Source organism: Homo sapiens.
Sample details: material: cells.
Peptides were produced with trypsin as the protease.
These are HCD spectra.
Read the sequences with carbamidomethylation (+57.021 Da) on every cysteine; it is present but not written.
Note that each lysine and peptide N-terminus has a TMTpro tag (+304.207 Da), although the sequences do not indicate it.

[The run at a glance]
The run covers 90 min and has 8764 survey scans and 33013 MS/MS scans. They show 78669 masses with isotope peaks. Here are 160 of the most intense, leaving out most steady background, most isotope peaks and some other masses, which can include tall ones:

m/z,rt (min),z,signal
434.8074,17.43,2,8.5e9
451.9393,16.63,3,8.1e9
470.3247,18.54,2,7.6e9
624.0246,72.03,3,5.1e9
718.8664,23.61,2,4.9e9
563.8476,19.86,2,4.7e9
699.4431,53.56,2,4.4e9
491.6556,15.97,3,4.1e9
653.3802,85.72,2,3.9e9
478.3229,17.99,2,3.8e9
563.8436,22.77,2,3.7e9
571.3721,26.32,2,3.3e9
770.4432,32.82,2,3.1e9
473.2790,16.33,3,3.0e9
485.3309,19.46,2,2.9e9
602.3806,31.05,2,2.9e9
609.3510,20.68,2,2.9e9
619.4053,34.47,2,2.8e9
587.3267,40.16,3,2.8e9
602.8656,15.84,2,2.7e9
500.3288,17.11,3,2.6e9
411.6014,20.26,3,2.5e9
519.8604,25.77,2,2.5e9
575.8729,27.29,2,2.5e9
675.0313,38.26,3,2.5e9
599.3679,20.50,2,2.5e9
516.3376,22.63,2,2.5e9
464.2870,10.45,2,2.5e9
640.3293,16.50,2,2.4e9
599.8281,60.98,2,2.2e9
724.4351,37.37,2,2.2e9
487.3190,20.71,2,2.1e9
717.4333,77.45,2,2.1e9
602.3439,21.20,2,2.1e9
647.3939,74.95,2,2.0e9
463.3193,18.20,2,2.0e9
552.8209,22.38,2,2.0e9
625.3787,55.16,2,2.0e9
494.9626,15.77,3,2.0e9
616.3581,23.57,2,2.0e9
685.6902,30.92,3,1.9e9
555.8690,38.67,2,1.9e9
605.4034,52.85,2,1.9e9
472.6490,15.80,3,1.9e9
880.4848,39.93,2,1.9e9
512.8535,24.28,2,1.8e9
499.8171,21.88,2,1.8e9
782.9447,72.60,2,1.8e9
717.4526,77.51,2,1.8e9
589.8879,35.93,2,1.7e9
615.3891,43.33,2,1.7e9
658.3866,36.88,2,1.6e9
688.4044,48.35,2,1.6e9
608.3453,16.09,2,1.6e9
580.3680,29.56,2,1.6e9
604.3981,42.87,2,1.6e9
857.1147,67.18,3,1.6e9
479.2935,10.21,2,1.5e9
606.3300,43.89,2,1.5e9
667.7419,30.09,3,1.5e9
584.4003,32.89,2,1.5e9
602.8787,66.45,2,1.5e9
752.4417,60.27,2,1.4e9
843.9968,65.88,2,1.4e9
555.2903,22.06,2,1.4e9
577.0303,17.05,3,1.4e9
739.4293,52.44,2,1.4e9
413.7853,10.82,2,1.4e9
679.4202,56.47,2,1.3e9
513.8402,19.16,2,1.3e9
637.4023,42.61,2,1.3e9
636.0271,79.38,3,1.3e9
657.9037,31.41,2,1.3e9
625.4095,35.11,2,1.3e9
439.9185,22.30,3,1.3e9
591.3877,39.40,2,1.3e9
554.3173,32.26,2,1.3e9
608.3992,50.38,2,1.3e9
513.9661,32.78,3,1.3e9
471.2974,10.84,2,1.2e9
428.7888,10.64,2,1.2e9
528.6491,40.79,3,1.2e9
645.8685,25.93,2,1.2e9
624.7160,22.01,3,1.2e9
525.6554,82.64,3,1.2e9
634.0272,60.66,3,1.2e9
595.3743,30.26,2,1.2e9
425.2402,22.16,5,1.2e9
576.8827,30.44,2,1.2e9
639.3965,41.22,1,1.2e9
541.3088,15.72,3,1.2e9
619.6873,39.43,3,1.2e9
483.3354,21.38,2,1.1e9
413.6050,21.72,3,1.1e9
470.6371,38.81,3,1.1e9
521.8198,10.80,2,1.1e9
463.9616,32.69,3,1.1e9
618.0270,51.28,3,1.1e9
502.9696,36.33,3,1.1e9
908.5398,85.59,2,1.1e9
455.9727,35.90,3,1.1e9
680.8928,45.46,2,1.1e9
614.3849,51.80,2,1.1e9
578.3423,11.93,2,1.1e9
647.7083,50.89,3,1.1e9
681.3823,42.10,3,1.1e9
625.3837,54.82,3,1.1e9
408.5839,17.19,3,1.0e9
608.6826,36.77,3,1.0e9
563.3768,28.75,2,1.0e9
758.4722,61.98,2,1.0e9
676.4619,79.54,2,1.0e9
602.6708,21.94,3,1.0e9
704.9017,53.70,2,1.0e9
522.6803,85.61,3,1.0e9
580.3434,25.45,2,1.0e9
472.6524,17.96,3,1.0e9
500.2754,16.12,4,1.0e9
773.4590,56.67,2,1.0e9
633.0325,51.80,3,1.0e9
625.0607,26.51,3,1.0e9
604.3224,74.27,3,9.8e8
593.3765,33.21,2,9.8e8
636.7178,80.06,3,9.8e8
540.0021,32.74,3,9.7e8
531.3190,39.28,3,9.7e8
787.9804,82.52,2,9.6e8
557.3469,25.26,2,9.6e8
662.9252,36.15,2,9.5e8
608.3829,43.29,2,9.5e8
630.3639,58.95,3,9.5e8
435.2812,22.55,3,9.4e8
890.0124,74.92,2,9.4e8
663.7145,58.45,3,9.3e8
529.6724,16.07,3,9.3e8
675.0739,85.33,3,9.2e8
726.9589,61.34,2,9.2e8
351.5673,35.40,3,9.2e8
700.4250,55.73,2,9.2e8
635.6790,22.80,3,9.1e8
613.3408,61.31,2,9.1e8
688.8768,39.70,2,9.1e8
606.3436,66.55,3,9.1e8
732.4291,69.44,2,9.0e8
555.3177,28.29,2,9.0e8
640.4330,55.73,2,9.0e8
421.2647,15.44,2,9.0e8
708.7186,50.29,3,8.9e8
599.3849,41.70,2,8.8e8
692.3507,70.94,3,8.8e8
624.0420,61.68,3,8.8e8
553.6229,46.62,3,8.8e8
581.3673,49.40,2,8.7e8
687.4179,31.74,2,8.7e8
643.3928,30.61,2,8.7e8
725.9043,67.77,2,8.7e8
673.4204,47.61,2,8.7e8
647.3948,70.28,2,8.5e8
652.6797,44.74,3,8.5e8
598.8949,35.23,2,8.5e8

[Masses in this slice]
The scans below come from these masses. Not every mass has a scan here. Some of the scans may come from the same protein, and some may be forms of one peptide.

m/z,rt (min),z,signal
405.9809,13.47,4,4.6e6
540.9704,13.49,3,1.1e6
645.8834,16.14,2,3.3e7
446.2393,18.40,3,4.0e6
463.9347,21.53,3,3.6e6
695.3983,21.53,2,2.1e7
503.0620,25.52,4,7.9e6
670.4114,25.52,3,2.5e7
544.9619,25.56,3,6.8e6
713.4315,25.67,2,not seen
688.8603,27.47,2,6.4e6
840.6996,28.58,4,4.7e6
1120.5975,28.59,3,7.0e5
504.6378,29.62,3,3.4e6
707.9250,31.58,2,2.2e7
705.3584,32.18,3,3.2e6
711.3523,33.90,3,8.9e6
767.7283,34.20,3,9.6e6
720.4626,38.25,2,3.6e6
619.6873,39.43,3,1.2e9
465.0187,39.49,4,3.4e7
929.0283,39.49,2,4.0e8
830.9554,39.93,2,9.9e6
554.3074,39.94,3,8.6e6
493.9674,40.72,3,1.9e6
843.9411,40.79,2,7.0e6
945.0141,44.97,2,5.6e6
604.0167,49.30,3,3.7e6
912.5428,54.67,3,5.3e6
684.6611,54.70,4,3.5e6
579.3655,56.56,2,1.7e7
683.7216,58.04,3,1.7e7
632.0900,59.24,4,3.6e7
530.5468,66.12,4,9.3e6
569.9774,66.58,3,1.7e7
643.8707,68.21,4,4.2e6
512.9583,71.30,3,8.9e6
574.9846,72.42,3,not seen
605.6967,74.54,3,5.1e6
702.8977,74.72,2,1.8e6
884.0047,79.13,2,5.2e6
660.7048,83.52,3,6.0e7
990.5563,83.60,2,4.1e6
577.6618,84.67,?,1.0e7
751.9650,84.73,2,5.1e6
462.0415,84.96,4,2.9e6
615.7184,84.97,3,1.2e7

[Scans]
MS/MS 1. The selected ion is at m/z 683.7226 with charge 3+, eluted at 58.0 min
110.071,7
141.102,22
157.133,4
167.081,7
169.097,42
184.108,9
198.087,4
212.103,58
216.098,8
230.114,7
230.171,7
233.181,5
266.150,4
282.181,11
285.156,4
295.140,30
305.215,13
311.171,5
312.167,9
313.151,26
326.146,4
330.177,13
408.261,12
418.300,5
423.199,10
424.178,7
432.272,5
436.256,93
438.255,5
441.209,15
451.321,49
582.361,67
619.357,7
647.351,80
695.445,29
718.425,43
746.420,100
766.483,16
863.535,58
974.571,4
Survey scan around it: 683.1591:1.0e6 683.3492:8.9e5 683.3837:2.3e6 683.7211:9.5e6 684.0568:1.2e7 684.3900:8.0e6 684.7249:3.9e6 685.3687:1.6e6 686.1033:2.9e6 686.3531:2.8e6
Sequences that fit:
  MPNVPNTQPAIMK	0.99
Peak assignments:
int. PA-CO 141.10
int. PA 169.10
int. PN-CO 184.11
int. NT-H2O 198.09
int. PN 212.10
int. NT 216.10
int. TQ 230.11
int. PAI 282.18
int. PNT-H2O 295.14
cleaved tag 305.22
int. PNV 311.17
int. PNT 313.15
a1+ 408.26
y5++ 432.27
b1+ 436.26
int. PNTQ 441.21
y1+ 451.32
y2+ 582.36
a3+ 619.36
b3+ 647.35
y3+ 695.45
a4+ 718.43
b4+ 746.42
y4+ 766.48
y5+ 863.54
y6-NH3+ 974.57

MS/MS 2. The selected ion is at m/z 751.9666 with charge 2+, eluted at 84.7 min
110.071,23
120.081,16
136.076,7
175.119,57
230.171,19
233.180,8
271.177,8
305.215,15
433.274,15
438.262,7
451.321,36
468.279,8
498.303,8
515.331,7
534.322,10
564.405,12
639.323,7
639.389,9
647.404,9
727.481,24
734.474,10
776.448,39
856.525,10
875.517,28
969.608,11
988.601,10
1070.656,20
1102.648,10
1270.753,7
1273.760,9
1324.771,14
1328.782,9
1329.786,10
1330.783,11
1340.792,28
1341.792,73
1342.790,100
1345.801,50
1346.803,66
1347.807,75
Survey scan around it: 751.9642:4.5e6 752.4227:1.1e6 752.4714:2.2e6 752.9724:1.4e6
Sequences that fit:
  QTLEVINLLR	0.99
Peak assignments:
y1+ 175.12
y2-NH3+ 271.18
cleaved tag 305.22
b1+ 433.27
y4-NH3+ 498.30
y4+ 515.33
b2+ 534.32
b3+ 647.40
y6+ 727.48
b4+ 776.45
y7+ 856.53
b5+ 875.52
y8+ 969.61
b6+ 988.60
y9+ 1070.66
b7+ 1102.65

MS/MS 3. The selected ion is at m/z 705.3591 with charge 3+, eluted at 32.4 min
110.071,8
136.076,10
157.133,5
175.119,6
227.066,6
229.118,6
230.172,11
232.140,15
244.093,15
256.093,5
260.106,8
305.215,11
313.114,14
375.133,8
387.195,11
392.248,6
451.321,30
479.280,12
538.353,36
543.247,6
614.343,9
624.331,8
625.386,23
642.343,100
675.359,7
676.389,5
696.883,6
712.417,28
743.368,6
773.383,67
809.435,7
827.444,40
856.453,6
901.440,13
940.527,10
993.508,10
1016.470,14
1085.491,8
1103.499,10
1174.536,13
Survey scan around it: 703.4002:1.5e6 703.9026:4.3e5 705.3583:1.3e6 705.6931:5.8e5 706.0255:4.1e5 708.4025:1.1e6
Sequences that fit:
  SSYMQDSAIDSSSK	0.99
Peak assignments:
immonium Y 136.08
int. ID 229.12
int. QD 244.09
int. MQ 260.11
cleaved tag 305.22
int. MQD 375.13
b1+ 392.25
y1+ 451.32
b2+ 479.28
y2+ 538.35
a3+ 614.34
b3-H2O+ 624.33
y3+ 625.39
b3+ 642.34
y4+ 712.42
b4+ 773.38
y5-H2O+ 809.44
y5+ 827.44
b5+ 901.44
y6+ 940.53
b6+ 1016.47
b7-H2O+ 1085.49
b7+ 1103.50
b8+ 1174.54

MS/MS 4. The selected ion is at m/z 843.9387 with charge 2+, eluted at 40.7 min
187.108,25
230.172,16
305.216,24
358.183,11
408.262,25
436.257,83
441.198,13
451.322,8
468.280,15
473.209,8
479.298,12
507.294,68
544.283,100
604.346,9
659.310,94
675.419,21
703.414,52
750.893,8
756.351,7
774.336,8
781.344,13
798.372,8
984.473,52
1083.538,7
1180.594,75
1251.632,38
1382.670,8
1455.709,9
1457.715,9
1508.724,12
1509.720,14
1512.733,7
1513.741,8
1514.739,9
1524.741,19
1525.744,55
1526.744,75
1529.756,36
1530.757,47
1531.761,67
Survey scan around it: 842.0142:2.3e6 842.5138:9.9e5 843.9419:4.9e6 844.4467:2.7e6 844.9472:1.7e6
Sequences that fit:
  MAPVPLDDSNRPA	0.90
Peak assignments:
y2+ 187.11
cleaved tag 305.22
int. SNR 358.18
a1+ 408.26
b1+ 436.26
int. PLDD 441.20
int. DSNR 473.21
a2+ 479.30
b2+ 507.29
y5+ 544.28
b3+ 604.35
y6+ 659.31
a4+ 675.42
b4+ 703.41
b11++ 750.89
y7+ 774.34
y9+ 984.47
y10+ 1083.54
y11+ 1180.59
y12+ 1251.63

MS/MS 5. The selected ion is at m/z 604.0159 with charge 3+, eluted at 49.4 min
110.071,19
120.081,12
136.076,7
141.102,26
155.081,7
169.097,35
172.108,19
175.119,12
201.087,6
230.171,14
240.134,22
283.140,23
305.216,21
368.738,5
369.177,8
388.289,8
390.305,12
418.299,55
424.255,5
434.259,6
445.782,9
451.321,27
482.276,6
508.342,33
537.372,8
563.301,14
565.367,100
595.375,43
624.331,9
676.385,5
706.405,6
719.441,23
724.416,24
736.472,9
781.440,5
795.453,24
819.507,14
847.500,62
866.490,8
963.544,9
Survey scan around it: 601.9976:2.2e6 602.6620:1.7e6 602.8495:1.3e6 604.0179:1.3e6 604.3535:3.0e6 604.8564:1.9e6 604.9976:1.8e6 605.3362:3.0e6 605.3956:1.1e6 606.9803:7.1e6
Sequences that fit:
  LFPGQPAAESGK	0.99
Peak assignments:
immonium F 120.08
int. PA-CO 141.10
int. PG 155.08
int. PA 169.10
int. AE 201.09
int. PAA 240.13
int. PGQ 283.14
cleaved tag 305.22
int. PAAE 369.18
a1+ 390.31
b1+ 418.30
y1+ 451.32
y7++ 482.28
y2+ 508.34
a2+ 537.37
b2+ 565.37
y3+ 595.38
y4-H2O+ 706.41
b4+ 719.44
y4+ 724.42
y5+ 795.45
a5+ 819.51
b5+ 847.50
y6+ 866.49
y7+ 963.54

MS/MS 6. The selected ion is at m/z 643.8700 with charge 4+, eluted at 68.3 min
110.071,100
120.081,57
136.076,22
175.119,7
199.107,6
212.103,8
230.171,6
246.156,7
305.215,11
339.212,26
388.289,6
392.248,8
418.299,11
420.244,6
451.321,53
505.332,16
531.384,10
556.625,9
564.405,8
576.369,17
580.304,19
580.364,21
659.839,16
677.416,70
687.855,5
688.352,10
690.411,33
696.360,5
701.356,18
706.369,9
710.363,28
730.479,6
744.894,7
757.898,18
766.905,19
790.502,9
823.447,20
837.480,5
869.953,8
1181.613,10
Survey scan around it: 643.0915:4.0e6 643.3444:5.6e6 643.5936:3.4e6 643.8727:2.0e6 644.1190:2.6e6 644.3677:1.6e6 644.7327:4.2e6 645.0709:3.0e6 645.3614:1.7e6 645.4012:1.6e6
Sequences that fit:
  SLANFSAGEHTILHLPEK	0.90
Peak assignments:
immonium H 110.07
immonium F 120.08
cleaved tag 305.22
y3++ 339.21
b1+ 392.25
y1+ 451.32
b2+ 505.33
b3+ 576.37
y2+ 580.36
b10++ 659.84
y3+ 677.42
b4+ 690.41
b11-H2O++ 701.36
b11++ 710.36
b12-H2O++ 757.90
b12++ 766.91
y4+ 790.50
b13++ 823.45
b5+ 837.48
b9+ 1181.61

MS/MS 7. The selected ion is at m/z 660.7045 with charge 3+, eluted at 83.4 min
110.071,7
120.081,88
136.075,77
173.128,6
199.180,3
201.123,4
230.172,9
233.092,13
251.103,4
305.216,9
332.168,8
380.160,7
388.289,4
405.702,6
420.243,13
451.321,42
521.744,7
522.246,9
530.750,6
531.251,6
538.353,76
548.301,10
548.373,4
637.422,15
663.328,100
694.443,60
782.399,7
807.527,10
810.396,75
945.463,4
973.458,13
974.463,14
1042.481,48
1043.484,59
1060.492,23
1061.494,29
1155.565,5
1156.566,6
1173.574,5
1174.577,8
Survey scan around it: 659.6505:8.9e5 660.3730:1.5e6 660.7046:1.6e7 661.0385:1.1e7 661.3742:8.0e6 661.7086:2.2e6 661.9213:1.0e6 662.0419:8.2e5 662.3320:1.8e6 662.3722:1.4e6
Sequences that fit:
  DQDFYSLLGVSK	0.99
Peak assignments:
immonium F 120.08
immonium Y 136.08
int. SL-CO 173.13
int. SL 201.12
int. YS-H2O 233.09
int. YS 251.10
cleaved tag 305.22
b1+ 420.24
y1+ 451.32
y2+ 538.35
b2+ 548.30
y3+ 637.42
b3+ 663.33
y4+ 694.44
a4+ 782.40
y5+ 807.53
b4+ 810.40
a5+ 945.46
b5+ 973.46
b5+ iso1 974.46
b6-H2O+ 1042.48
b6-H2O+ iso1 1043.48
b6+ 1060.49
b6+ iso1 1061.49
b7-H2O+ 1155.57
b7-H2O+ iso1 1156.57
b7+ 1173.57

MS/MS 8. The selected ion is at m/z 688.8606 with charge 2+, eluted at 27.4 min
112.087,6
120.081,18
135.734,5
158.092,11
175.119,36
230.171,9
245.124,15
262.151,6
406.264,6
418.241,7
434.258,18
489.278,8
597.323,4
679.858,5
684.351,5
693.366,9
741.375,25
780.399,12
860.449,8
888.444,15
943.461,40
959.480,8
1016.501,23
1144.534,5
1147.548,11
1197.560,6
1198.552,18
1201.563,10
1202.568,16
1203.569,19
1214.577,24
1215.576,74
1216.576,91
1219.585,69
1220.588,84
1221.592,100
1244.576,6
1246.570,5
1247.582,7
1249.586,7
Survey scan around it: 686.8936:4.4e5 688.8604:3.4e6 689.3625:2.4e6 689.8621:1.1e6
Sequences that fit:
  EYSGFAGVSR	0.99
Peak assignments:
immonium R-NH3 112.09
immonium F 120.08
y1-NH3+ 158.09
y1+ 175.12
y2-NH3+ 245.12
y2+ 262.15
a1+ 406.26
y4+ 418.24
b1+ 434.26
y5+ 489.28
b2+ 597.32
p-H2O++ 679.86
b3+ 684.35
y7+ 693.37
b4+ 741.38
y8+ 780.40
a5+ 860.45
b5+ 888.44
y9+ 943.46
b6+ 959.48
b7+ 1016.50

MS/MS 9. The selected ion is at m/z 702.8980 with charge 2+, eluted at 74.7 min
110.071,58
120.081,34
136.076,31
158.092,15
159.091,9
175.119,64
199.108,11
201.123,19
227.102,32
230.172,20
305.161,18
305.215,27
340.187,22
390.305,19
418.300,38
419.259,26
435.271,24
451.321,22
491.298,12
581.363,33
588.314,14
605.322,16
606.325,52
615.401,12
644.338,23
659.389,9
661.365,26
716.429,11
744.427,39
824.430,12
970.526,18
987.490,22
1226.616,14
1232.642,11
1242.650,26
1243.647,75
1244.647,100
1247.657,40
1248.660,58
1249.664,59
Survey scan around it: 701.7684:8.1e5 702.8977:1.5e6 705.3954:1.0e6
Sequences that fit:
  LYYPEIFR	0.99
Peak assignments:
immonium F 120.08
immonium Y 136.08
y1-NH3+ 158.09
y1+ 175.12
y2-NH3+ 305.16
cleaved tag 305.22
int. PEI 340.19
a1+ 390.31
b1+ 418.30
y3+ 435.27
b2+ 581.36
y5-NH3+ 644.34
y5+ 661.37
a3+ 716.43
b3+ 744.43
y6+ 824.43
b5+ 970.53
y7+ 987.49

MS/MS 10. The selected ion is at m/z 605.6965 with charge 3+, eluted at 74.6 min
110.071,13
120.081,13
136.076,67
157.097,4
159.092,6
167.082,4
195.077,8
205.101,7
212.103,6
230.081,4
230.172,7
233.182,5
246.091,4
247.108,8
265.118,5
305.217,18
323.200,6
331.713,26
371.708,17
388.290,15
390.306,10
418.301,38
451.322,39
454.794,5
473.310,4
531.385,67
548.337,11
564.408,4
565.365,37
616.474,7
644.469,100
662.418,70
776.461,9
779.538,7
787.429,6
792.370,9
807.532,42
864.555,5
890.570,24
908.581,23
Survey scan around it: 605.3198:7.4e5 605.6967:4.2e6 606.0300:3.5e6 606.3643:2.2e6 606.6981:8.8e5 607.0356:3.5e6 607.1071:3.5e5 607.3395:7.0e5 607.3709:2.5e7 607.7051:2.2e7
Sequences that fit:
  ILLYTMNPNK	0.99
Peak assignments:
immonium Y 136.08
int. NP 212.10
int. MN 246.09
int. YT-H2O 247.11
int. YT 265.12
cleaved tag 305.22
y3-NH3++ 323.20
y3++ 331.71
a1+ 390.31
b1+ 418.30
y1+ 451.32
b2+ 531.39
y2-NH3+ 548.34
y2+ 565.37
a3+ 616.47
b3+ 644.47
y3+ 662.42
y4+ 776.46
a4+ 779.54
b4+ 807.53
b5-H2O+ 890.57
b5+ 908.58

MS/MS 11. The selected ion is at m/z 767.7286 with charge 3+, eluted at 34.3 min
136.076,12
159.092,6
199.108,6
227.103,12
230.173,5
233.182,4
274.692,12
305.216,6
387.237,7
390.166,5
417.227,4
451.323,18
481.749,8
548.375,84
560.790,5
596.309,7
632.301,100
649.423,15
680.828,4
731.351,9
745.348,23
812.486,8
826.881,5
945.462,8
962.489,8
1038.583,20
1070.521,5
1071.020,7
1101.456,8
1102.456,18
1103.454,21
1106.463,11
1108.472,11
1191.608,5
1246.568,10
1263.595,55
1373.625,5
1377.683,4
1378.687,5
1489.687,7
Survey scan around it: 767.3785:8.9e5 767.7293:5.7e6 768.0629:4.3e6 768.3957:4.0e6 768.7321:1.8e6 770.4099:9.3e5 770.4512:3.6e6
Sequences that fit:
  NREEEWDPEYTPK	0.99
Peak assignments:
immonium Y 136.08
immonium W 159.09
int. TP 199.11
int. PE 227.10
y2++ 274.69
cleaved tag 305.22
int. PEY 390.17
b4++ 417.23
y1+ 451.32
b5++ 481.75
y2+ 548.38
b7++ 632.30
y3+ 649.42
b8++ 680.83
b9++ 745.35
y4+ 812.49
b10++ 826.88
b5-NH3+ 945.46
b5+ 962.49
y6+ 1038.58
b7-NH3+ 1246.57
b7+ 1263.60
b9+ 1489.69

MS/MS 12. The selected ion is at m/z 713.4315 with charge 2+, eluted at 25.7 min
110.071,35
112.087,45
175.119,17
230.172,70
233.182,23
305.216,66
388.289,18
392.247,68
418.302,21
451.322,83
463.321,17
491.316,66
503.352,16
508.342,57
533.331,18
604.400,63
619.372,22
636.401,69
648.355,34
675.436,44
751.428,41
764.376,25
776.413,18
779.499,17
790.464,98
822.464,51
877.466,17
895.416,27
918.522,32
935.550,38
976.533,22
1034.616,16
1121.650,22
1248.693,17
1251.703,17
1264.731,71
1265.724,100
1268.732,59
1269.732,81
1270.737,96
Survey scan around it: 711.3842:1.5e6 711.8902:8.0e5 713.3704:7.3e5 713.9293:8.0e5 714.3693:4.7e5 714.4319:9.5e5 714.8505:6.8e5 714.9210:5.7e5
Sequences that fit:
  SVLADQGK	0.99
Peak assignments:
cleaved tag 305.22
b1+ 392.25
y1+ 451.32
a2+ 463.32
b2+ 491.32
y2+ 508.34
b3+ 604.40
y3-NH3+ 619.37
y3+ 636.40
b4+ 675.44
y4+ 751.43
b5+ 790.46
y5+ 822.46
b6+ 918.52
y6+ 935.55
y7+ 1034.62

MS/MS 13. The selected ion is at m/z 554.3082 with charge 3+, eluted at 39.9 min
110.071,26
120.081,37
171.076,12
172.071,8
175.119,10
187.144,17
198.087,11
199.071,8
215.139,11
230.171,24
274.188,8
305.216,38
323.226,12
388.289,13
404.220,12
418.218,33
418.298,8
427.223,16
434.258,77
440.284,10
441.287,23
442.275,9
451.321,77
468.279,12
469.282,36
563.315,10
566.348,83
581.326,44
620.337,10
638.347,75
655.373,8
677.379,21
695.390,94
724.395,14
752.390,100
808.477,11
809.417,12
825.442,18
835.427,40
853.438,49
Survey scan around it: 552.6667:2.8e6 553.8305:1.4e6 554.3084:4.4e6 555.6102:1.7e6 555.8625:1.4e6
Sequences that fit:
  EFGNTLEDK	0.99
Peak assignments:
immonium F 120.08
int. GN 172.07
int. TL-CO 187.14
int. TL 215.14
cleaved tag 305.22
b1+ 434.26
y1+ 451.32
b2-H2O+ 563.32
y2+ 566.35
b2+ 581.33
b3-H2O+ 620.34
b3+ 638.35
y3-H2O+ 677.38
y3+ 695.39
a4+ 724.40
b4+ 752.39
y4+ 808.48
a5+ 825.44
b5-H2O+ 835.43
b5+ 853.44

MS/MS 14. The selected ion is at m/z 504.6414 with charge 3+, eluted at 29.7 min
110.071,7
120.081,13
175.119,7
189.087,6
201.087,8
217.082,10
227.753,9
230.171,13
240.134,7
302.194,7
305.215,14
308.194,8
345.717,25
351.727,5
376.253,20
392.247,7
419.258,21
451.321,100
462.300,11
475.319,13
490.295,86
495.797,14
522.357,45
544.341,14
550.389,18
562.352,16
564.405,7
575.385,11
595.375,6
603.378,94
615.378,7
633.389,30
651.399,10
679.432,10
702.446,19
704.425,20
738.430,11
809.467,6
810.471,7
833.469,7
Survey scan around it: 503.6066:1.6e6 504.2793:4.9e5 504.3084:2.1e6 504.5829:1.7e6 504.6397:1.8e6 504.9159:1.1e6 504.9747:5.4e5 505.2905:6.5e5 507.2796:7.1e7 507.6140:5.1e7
Sequences that fit:
  AVSAAEEVK	0.90
Peak assignments:
cleaved tag 305.22
b1+ 376.25
y1+ 451.32
b2+ 475.32
b3-H2O+ 544.34
y2+ 550.39
b3+ 562.35
b4-H2O+ 615.38
b4+ 633.39
y3+ 679.43
b5+ 704.43
b6+ 833.47
Likely interfering peptide: NALVASEAK (3+, m/z 504.31): b2+ 490.30, y2+ 522.36, b3+ 603.38, y3+ 651.40, b4+ 702.45, y4+ 738.43, y5+ 809.47

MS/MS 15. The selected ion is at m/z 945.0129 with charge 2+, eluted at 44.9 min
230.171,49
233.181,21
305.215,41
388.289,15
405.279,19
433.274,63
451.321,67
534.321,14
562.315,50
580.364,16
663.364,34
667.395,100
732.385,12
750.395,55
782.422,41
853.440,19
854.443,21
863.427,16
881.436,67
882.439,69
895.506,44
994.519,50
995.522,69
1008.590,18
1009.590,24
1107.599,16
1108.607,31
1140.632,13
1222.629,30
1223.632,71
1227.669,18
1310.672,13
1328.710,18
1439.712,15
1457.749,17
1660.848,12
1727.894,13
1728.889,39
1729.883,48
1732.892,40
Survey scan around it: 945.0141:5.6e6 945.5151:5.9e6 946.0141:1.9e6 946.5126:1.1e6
Sequences that fit:
  QETSMILDSEK	0.99
Peak assignments:
cleaved tag 305.22
a1+ 405.28
b1+ 433.27
y1+ 451.32
a2+ 534.32
b2+ 562.32
y2+ 580.36
b3+ 663.36
y3+ 667.40
b4-H2O+ 732.39
b4+ 750.40
y4+ 782.42
a5+ 853.44
b5-H2O+ 863.43
b5+ 881.44
b5+ iso1 882.44
y5+ 895.51
b6+ 994.52
y6+ 1008.59
b7+ 1107.60
b8+ 1222.63
y9-NH3+ 1310.67

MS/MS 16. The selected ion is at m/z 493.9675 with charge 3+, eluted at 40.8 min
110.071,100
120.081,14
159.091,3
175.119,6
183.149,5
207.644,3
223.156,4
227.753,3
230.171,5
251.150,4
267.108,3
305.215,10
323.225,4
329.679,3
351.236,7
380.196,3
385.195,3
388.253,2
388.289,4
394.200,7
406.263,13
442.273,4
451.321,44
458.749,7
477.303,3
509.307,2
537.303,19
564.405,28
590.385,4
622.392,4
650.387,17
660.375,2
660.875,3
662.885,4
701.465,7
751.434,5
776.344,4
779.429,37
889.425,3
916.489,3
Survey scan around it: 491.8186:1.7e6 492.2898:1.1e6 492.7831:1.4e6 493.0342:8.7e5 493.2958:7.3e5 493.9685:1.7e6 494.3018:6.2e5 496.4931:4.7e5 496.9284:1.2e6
Sequences that fit:
  TMLEHLK	0.99
Peak assignments:
immonium H 110.07
int. HL-CO 223.16
int. HL 251.15
int. EH 267.11
cleaved tag 305.22
y3++ 351.24
int. LEH 380.20
b1+ 406.26
y1+ 451.32
b5++ 458.75
a2+ 509.31
b2+ 537.30
y2+ 564.41
a3+ 622.39
b3+ 650.39
y3+ 701.47
a4+ 751.43
b4+ 779.43
b5+ 916.49

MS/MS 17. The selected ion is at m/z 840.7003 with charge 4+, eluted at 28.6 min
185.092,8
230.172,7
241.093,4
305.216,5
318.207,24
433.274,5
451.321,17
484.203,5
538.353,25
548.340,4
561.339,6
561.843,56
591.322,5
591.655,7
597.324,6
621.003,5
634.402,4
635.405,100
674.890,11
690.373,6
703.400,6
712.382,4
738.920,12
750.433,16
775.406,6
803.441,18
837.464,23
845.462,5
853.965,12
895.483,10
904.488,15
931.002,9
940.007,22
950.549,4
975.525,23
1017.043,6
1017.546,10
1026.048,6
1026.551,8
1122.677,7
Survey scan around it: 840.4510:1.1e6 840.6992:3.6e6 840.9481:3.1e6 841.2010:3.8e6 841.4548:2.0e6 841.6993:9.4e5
Sequences that fit:
  QQEKPEGAETTAATTNGSLSDPSK	0.99
Peak assignments:
int. PS 185.09
cleaved tag 305.22
y3++ 318.21
b1+ 433.27
y1+ 451.32
int. PEGAE 484.20
y2+ 538.35
b4++ 561.84
y3+ 635.41
b6++ 674.89
b3+ 690.37
b7++ 703.40
b8++ 738.92
y4+ 750.43
b9++ 803.44
y5+ 837.46
b10++ 853.97
b11-H2O++ 895.48
b11++ 904.49
b12-H2O++ 931.00
b12++ 940.01
y6+ 950.55
b13++ 975.53
b14-H2O++ 1017.04
b14-NH3++ 1017.55
b14++ 1026.05
b14++ iso1 1026.55
b4+ 1122.68

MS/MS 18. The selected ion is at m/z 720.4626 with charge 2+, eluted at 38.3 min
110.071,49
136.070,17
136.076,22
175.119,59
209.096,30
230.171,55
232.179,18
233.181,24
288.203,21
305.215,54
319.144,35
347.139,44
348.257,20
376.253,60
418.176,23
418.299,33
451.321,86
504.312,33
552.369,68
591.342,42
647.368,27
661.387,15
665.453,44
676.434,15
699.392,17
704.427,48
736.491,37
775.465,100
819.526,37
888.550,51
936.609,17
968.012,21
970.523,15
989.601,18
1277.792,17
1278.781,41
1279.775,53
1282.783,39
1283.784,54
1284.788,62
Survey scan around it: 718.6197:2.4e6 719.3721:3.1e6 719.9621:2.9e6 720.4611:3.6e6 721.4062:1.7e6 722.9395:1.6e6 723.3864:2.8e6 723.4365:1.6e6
Sequences that fit:
  AQSLAITK	0.90
Peak assignments:
cleaved tag 305.22
a1+ 348.26
b1+ 376.25
y1+ 451.32
b2+ 504.31
y2+ 552.37
b3+ 591.34
y3+ 665.45
a4+ 676.43
b4+ 704.43
y4+ 736.49
b5+ 775.47
b6+ 888.55
y6+ 936.61
b7+ 989.60

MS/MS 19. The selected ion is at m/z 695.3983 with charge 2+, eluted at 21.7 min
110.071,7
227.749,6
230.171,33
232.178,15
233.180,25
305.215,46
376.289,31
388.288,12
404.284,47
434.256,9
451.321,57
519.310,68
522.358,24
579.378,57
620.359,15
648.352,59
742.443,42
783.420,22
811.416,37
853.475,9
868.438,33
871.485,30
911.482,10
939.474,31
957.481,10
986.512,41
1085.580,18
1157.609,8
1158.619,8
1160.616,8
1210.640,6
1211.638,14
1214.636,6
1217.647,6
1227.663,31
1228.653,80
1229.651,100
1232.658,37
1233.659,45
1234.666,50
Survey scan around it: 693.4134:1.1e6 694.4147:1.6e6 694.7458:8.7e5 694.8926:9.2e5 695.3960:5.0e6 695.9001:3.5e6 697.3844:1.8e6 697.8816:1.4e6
Sequences that fit:
  VDEYGAK	0.99
Peak assignments:
cleaved tag 305.22
a1+ 376.29
b1+ 404.28
y1+ 451.32
b2+ 519.31
y2+ 522.36
y3+ 579.38
a3+ 620.36
b3+ 648.35
y4+ 742.44
a4+ 783.42
b4+ 811.42
y5-H2O+ 853.48
b5+ 868.44
y5+ 871.49
a6+ 911.48
b6+ 939.47
y6+ 986.51

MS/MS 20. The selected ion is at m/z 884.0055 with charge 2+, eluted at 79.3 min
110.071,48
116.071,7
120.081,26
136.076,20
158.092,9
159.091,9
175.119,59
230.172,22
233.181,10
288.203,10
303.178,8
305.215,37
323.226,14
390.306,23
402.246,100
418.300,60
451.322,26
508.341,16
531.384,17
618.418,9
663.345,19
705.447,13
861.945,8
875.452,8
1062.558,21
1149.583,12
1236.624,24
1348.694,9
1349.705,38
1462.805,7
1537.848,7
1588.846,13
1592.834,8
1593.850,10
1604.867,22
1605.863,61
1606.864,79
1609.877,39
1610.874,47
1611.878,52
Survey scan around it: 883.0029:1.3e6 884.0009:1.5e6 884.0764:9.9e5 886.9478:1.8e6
Sequences that fit:
  LISSPTSFIDVGAR	0.99
Peak assignments:
immonium F 120.08
y1-NH3+ 158.09
y1+ 175.12
y3+ 303.18
cleaved tag 305.22
a1+ 390.31
y4+ 402.25
b1+ 418.30
b2+ 531.38
b3+ 618.42
b4+ 705.45
y10+ 1062.56
y11+ 1149.58
y12+ 1236.62
y13+ 1349.71

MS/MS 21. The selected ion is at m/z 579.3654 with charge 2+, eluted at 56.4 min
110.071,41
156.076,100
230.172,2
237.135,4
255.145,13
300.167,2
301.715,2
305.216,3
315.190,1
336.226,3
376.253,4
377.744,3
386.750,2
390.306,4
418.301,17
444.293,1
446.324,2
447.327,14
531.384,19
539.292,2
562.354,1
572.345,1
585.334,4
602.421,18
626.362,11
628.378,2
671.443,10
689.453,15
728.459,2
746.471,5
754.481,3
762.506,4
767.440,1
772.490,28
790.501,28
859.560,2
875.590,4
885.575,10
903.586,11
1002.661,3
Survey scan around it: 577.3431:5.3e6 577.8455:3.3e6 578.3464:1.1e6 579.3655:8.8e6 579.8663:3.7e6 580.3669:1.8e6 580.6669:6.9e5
Sequences that fit:
  LLASTLVH	0.99
Peak assignments:
immonium H 110.07
y1+ 156.08
y2-H2O+ 237.14
y2+ 255.15
cleaved tag 305.22
a1+ 390.31
b1+ 418.30
b2+ 531.38
b3+ 602.42
b4-H2O+ 671.44
b4+ 689.45
a5+ 762.51
b5-H2O+ 772.49
b5+ 790.50
a6+ 875.59
b6-H2O+ 885.58
b6+ 903.59
b7+ 1002.66

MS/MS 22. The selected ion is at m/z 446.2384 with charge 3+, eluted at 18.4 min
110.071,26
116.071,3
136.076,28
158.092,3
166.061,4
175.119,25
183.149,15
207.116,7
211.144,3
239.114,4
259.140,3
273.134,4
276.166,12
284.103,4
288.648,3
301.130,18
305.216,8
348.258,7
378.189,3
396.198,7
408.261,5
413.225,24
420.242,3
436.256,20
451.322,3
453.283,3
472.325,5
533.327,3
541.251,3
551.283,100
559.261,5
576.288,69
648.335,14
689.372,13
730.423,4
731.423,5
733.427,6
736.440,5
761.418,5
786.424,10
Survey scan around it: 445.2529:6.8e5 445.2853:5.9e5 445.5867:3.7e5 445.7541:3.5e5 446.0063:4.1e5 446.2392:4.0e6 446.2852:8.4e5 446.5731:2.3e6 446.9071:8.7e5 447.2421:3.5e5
Sequences that fit:
  MDPIYHTR	0.99
Peak assignments:
immonium H 110.07
immonium Y 136.08
y1-NH3+ 158.09
y1+ 175.12
int. PI-CO 183.15
y3++ 207.12
int. PI 211.14
int. HT 239.11
y2-NH3+ 259.14
int. YH-CO 273.13
y2+ 276.17
y4++ 288.65
int. YH 301.13
cleaved tag 305.22
y3-NH3+ 396.20
a1+ 408.26
y3+ 413.23
b1+ 436.26
b2+ 551.28
y4-NH3+ 559.26
y4+ 576.29
b3+ 648.34
y5+ 689.37
a4+ 733.43
b4+ 761.42
y6+ 786.42

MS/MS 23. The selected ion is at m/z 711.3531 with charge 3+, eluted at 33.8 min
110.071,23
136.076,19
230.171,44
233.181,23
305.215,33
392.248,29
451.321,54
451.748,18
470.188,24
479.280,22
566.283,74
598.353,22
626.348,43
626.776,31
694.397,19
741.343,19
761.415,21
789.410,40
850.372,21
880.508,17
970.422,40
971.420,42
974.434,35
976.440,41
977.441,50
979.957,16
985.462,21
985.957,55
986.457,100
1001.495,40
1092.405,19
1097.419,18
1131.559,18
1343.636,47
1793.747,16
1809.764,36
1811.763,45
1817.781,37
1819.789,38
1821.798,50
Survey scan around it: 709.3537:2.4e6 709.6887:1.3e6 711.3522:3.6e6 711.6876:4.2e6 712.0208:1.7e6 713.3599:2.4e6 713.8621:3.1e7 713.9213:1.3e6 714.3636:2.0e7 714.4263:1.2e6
Sequences that fit:
  SSFYPDGGDQETAK with a sodium ion in place of a proton (+21.982 Da); the site is not settled	0.90
Peak assignments:
immonium Y 136.08
cleaved tag 305.22
b1+ 392.25
y1+ 451.32
y5++ 451.75
b2+ 479.28
y8++ 566.28
a3+ 598.35
b3+ 626.35
a4+ 761.42
b4+ 789.41
b6+ 1001.50
y8+ 1131.56
y10+ 1343.64

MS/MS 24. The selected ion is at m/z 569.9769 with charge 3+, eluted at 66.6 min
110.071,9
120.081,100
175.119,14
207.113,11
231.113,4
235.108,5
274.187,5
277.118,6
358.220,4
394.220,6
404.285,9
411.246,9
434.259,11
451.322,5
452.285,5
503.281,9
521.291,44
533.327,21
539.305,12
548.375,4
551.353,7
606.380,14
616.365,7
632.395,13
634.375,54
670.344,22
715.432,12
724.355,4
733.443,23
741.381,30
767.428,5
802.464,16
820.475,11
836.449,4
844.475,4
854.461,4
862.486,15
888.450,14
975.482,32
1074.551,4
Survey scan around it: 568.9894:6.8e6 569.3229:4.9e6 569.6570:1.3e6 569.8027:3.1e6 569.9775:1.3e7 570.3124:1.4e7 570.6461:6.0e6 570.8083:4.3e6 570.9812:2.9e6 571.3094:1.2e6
Sequences that fit:
  ESLVSFAMQHVR	0.99
Peak assignments:
immonium H 110.07
immonium F 120.08
y1+ 175.12
int. SF-CO 207.11
int. SF 235.11
y2+ 274.19
y3-NH3+ 394.22
y3+ 411.25
b1+ 434.26
b2-H2O+ 503.28
b2+ 521.29
y4+ 539.31
a3+ 606.38
b3-H2O+ 616.37
b3+ 634.38
y5+ 670.34
b4-H2O+ 715.43
y6-NH3+ 724.36
b4+ 733.44
y6+ 741.38
b5-H2O+ 802.46
b5+ 820.48
p++ 854.46
y7+ 888.45
y8+ 975.48
y9+ 1074.55

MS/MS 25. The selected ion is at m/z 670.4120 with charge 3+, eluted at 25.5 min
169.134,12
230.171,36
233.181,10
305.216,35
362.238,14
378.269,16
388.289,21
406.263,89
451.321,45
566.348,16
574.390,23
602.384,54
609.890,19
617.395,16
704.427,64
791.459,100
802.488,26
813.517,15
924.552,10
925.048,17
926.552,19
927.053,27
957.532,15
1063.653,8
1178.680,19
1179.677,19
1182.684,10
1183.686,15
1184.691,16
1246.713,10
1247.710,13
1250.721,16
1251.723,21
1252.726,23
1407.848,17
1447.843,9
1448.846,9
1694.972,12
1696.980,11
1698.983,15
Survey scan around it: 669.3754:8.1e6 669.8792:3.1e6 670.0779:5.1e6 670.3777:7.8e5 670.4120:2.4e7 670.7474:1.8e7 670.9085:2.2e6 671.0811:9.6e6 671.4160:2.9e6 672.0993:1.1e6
Sequences that fit:
  TPVPSKPQDK	0.99
Peak assignments:
cleaved tag 305.22
a1+ 378.27
b1+ 406.26
y1+ 451.32
y2+ 566.35
a3+ 574.39
b3+ 602.38
b6++ 609.89
int. PSK 617.40
y7++ 704.43
y4+ 791.46
y9++ 802.49
int. PVPSK 813.52
int. PSKPQD 957.53
y7+ 1407.85

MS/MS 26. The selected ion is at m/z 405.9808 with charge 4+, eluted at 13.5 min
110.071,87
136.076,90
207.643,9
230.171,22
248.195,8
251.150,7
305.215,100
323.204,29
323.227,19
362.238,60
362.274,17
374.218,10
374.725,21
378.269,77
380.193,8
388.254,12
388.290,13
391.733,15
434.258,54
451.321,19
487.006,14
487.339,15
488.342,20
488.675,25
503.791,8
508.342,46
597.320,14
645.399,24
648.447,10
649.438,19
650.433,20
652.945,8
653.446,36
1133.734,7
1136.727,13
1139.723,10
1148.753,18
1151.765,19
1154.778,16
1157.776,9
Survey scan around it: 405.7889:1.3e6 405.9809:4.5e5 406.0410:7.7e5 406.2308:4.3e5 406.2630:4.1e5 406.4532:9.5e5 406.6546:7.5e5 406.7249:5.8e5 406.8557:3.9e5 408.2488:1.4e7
Sequences that fit:
  EYEIHHGK	0.99
Peak assignments:
immonium H 110.07
immonium Y 136.08
cleaved tag 305.22
y3++ 323.20
int. EIH 380.19
y4++ 391.73
b1+ 434.26
y1+ 451.32
y6-H2O++ 503.79
y2+ 508.34
b2+ 597.32
y3+ 645.40

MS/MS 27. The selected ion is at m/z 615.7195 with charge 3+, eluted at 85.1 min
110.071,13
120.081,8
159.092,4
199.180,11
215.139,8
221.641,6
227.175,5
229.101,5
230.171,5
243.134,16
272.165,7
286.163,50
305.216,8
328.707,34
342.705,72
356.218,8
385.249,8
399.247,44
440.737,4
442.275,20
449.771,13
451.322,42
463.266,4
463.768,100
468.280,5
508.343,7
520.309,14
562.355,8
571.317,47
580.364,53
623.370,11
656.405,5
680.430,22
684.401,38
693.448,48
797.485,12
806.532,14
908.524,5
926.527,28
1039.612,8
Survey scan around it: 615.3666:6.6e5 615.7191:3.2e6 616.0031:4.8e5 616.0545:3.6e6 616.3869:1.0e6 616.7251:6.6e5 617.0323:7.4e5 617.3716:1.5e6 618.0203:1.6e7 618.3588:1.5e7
Sequences that fit:
  HEILELIIEK	0.99
Peak assignments:
immonium H 110.07
int. IL-CO 199.18
int. EI-CO 215.14
b1++ 221.64
int. IL 227.18
int. EI 243.13
b2++ 286.16
cleaved tag 305.22
b3++ 342.71
int. EIL 356.22
b4++ 399.25
b1+ 442.28
y1+ 451.32
b5++ 463.77
b6++ 520.31
y2-H2O+ 562.36
b2+ 571.32
y2+ 580.36
a3+ 656.41
b3+ 684.40
y3+ 693.45
b4+ 797.49
y4+ 806.53
b5-H2O+ 908.52
b5+ 926.53
b6+ 1039.61

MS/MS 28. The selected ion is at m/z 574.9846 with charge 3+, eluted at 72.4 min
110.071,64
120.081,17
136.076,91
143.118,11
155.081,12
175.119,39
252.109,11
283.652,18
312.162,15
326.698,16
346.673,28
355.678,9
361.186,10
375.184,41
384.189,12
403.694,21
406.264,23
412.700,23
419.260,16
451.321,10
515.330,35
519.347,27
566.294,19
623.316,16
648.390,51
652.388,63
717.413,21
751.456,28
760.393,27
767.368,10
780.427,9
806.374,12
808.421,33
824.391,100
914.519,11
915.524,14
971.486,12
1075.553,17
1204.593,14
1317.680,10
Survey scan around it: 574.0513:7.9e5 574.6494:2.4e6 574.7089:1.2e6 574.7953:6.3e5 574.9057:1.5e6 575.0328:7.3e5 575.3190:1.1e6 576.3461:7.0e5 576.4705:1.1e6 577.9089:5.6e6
Sequences that fit:
  TLECYVHNLLR isolated at M+1	0.50
  TIECYVHNLLR isolated at M+1	0.50
The I/L forms fit the peaks equally well.
Peak assignments, taking the likeliest candidate:
immonium H 110.07
immonium Y 136.08
y1+ 175.12
int. HN 252.11
y5++ 326.70
b1+ 406.26
y4+ 515.33
b2+ 519.35
b3+ 648.39
y5+ 652.39
y6+ 751.46
a4+ 780.43
b4+ 808.42
y7+ 914.52
y7+ iso1 915.52
b5+ 971.49

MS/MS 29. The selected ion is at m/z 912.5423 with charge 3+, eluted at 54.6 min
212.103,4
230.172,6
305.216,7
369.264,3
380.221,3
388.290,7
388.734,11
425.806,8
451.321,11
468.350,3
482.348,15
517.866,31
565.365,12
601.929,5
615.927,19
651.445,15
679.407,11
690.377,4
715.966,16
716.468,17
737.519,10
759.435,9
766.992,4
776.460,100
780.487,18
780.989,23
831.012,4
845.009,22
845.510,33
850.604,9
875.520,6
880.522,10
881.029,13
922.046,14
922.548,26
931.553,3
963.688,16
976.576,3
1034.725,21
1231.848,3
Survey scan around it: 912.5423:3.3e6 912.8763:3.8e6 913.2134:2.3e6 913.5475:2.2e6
Sequences that fit:
  KLIAPVAEEEATVPNNK	0.99
Peak assignments:
int. PN 212.10
cleaved tag 305.22
b1++ 369.26
y4-NH3++ 380.22
y4++ 388.73
b2++ 425.81
y1+ 451.32
b3++ 482.35
b4++ 517.87
y2+ 565.37
b6++ 615.93
b7++ 651.45
y3+ 679.41
b8++ 715.97
b8++ iso1 716.47
b1+ 737.52
y4-NH3+ 759.44
y4+ 776.46
b9++ 780.49
b9++ iso1 780.99
b10++ 845.01
b10++ iso1 845.51
b2+ 850.60
b11++ 880.52
b11++ iso1 881.03
b12-H2O++ 922.05
b12-NH3++ 922.55
b3+ 963.69
y6+ 976.58
b4+ 1034.73

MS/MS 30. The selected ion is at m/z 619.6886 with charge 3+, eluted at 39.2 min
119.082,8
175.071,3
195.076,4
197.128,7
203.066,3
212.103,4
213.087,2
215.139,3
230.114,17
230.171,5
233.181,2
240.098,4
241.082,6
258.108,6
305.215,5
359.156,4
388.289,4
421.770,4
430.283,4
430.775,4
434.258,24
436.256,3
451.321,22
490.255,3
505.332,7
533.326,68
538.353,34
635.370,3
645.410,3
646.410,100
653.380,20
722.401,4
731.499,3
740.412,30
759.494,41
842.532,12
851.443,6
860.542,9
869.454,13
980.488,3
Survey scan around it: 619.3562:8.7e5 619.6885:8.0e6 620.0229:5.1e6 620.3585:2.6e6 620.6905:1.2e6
Sequences that fit:
  EVILTQESDSK	0.99
Peak assignments:
int. SD-CO 175.07
int. LT-H2O 197.13
int. SD 203.07
int. TQ-H2O 212.10
int. LT 215.14
int. TQ 230.11
int. QE-H2O 240.10
int. QE 258.11
cleaved tag 305.22
int. TQE 359.16
b1+ 434.26
y1+ 451.32
y6-H2O++ 490.26
a2+ 505.33
b2+ 533.33
y2+ 538.35
y3-H2O+ 635.37
b3+ 646.41
y3+ 653.38
y4-H2O+ 722.40
a4+ 731.50
y4+ 740.41
b4+ 759.49
b5-H2O+ 842.53
y5-H2O+ 851.44
b5+ 860.54
y5+ 869.45
y6-NH3+ 980.49

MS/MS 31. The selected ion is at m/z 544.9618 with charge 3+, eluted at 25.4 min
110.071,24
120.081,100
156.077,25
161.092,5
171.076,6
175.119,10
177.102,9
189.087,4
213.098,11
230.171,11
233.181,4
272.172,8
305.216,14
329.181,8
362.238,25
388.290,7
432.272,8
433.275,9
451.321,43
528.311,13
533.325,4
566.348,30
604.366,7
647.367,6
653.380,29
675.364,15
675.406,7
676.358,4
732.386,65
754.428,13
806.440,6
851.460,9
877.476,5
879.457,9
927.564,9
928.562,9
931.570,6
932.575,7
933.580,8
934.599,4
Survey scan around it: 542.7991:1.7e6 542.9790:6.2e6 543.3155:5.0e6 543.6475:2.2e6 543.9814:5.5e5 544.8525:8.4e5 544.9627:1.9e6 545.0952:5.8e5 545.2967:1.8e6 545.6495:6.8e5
Sequences that fit:
  GPSEGFTSDK	0.99
Peak assignments:
immonium F 120.08
int. TS-CO 161.09
int. TS-H2O 171.08
int. TS 189.09
cleaved tag 305.22
b1+ 362.24
y1+ 451.32
b3-H2O+ 528.31
y2+ 566.35
a4+ 647.37
y3+ 653.38
b4+ 675.36
b5+ 732.39
y4+ 754.43
a6+ 851.46
b6+ 879.46

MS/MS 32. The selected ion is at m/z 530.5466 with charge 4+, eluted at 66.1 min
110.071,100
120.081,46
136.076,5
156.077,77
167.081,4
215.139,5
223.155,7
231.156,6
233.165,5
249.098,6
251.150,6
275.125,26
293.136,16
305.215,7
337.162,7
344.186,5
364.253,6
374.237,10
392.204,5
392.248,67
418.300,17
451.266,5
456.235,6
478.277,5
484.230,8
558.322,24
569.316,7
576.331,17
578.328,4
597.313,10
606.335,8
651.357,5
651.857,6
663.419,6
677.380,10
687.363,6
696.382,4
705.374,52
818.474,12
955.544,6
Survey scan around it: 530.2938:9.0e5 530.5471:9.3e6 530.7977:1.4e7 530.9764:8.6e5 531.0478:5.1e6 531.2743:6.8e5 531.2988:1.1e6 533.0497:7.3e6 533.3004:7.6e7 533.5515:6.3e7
Sequences that fit:
  SPSELFAQHIVTIVHH	0.99
Peak assignments:
immonium H 110.07
immonium F 120.08
y1+ 156.08
int. TI 215.14
int. HI-CO 223.16
int. HI 251.15
y2-H2O+ 275.13
y2+ 293.14
cleaved tag 305.22
int. AQH 337.16
a1+ 364.25
y3+ 392.20
b1+ 392.25
int. HIVT 451.27
y8++ 478.28
int. FAQH 484.23
b3-H2O+ 558.32
y10-NH3++ 569.32
b3+ 576.33
y5+ 606.34
y11++ 651.36
y11++ iso1 651.86
a4+ 677.38
b4-H2O+ 687.36
b4+ 705.37
y8+ 955.54

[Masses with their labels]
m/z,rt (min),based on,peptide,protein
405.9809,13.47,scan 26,EYEIHHGK,DNAJC10
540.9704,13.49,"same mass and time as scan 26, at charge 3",EYEIHHGK,DNAJC10
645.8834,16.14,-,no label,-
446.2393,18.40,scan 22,MDPIYHTR,PTPN13
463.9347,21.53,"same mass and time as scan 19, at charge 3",VDEYGAK,ERCC3
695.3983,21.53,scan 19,VDEYGAK,ERCC3
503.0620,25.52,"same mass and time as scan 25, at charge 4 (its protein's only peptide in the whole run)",TPVPSKPQDK,CCDC97 (rests on one peptide)
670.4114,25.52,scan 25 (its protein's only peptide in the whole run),TPVPSKPQDK,CCDC97 (rests on one peptide)
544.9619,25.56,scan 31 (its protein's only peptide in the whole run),GPSEGFTSDK,ZNF106 (rests on one peptide)
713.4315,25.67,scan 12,SVLADQGK,BCLAF1
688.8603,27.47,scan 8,EYSGFAGVSR,BCLAF1
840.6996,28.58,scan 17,QQEKPEGAETTAATTNGSLSDPSK,LMCD1
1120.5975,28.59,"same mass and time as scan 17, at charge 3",QQEKPEGAETTAATTNGSLSDPSK,LMCD1
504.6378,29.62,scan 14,AVSAAEEVK,MIA3
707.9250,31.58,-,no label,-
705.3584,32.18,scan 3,SSYMQDSAIDSSSK,PTPN13
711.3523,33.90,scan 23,"SSFYPDGGDQETAK and a sodium ion in place of a proton (+21.982 Da), position not fixed by the fragments",BCLAF1
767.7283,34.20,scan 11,NREEEWDPEYTPK,THRAP3
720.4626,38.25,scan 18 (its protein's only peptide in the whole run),AQSLAITK,OFD1 (rests on one peptide)
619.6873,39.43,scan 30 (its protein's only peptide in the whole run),EVILTQESDSK,TBC1D23 (rests on one peptide)
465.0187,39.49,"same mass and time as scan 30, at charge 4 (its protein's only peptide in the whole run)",EVILTQESDSK,TBC1D23 (rests on one peptide)
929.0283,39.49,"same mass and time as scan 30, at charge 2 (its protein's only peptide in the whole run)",EVILTQESDSK,TBC1D23 (rests on one peptide)
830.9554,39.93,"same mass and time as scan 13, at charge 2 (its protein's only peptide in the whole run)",EFGNTLEDK,APOC1 (rests on one peptide)
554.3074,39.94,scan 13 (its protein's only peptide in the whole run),EFGNTLEDK,APOC1 (rests on one peptide)
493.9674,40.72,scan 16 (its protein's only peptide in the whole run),TMLEHLK,ZNF687 (rests on one peptide)
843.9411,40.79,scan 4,MAPVPLDDSNRPA,BCLAF1
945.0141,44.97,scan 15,QETSMILDSEK,MIA3
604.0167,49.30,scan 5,LFPGQPAAESGK,PTPN13
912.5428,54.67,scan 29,KLIAPVAEEEATVPNNK,LDHB
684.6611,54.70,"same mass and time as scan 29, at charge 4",KLIAPVAEEEATVPNNK,LDHB
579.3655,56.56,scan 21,LLASTLVH,BCLAF1
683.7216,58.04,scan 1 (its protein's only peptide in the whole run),MPNVPNTQPAIMK,SCAMP1 (rests on one peptide)
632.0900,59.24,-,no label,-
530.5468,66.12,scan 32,SPSELFAQHIVTIVHH,THRAP3
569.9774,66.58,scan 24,ESLVSFAMQHVR,DNAJC10
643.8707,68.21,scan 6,SLANFSAGEHTILHLPEK,FOCAD
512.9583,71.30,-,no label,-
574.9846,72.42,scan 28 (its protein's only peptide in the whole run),TLECYVHNLLR isolated at M+1 (I or L uncertain),RRN3 (or a close relative) (rests on one peptide)
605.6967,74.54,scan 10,ILLYTMNPNK,ERCC3
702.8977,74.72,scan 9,LYYPEIFR,SBF2
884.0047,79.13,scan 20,LISSPTSFIDVGAR,SBF2
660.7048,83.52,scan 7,DQDFYSLLGVSK,DNAJC10
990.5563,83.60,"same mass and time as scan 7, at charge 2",DQDFYSLLGVSK,DNAJC10
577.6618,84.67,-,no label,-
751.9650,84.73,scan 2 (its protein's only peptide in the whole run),QTLEVINLLR,KLHL20 (rests on one peptide)
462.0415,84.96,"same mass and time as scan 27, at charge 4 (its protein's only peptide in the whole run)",HEILELIIEK,RRN3 (or a close relative) (rests on one peptide)
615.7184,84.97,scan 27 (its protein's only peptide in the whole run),HEILELIIEK,RRN3 (or a close relative) (rests on one peptide)

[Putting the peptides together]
- Scans 3, 5 and 22: 3 peptides of Tyrosine-protein phosphatase non-receptor type 13 (PTPN13, Q12923). These scans cover residues 359-366, 1203-1216 and 1536-1547 of its 2485 residues.
- Scans 4, 8, 12, 21 and 23: 5 peptides of Bcl-2-associated transcription factor 1 (BCLAF1, Q9NYF8). These scans cover residues 319-332, 414-421, 551-563, 570-577 and 785-794 of its 920 residues.
- Scans 7, 24 and 26: 3 peptides of DnaJ homolog subfamily C member 10 (DNAJC10, Q8IXB1). These scans cover residues 33-44, 223-234 and 430-437 of its 793 residues.
- Scans 9 and 20: 2 peptides of Myotubularin-related protein 13 (SBF2, Q86WG5). These scans cover residues 127-134 and 1276-1289 of its 1849 residues.
- Scans 10 and 19: 2 peptides of General transcription and DNA repair factor IIH helicase/translocase subunit XPB (ERCC3, P19447). These scans cover residues 53-59 and 531-540 of its 782 residues.
- Scans 11 and 32: 2 peptides of Thyroid hormone receptor-associated protein 3 (THRAP3, Q9Y2W1). These scans cover residues 622-637 and 864-876 of its 955 residues.
- Scans 14 and 15: 2 peptides of Transport and Golgi organization protein 1 homolog (MIA3, Q5JRA6). These scans cover residues 780-790 and 1559-1567 of its 1907 residues.
- Scans 27 and 28: 2 peptides of RNA polymerase I-specific transcription initiation factor RRN3 (RRN3, Q9NYV6). These scans cover residues 221-231 and 241-250 of its 651 residues. Each could also come from a close relative.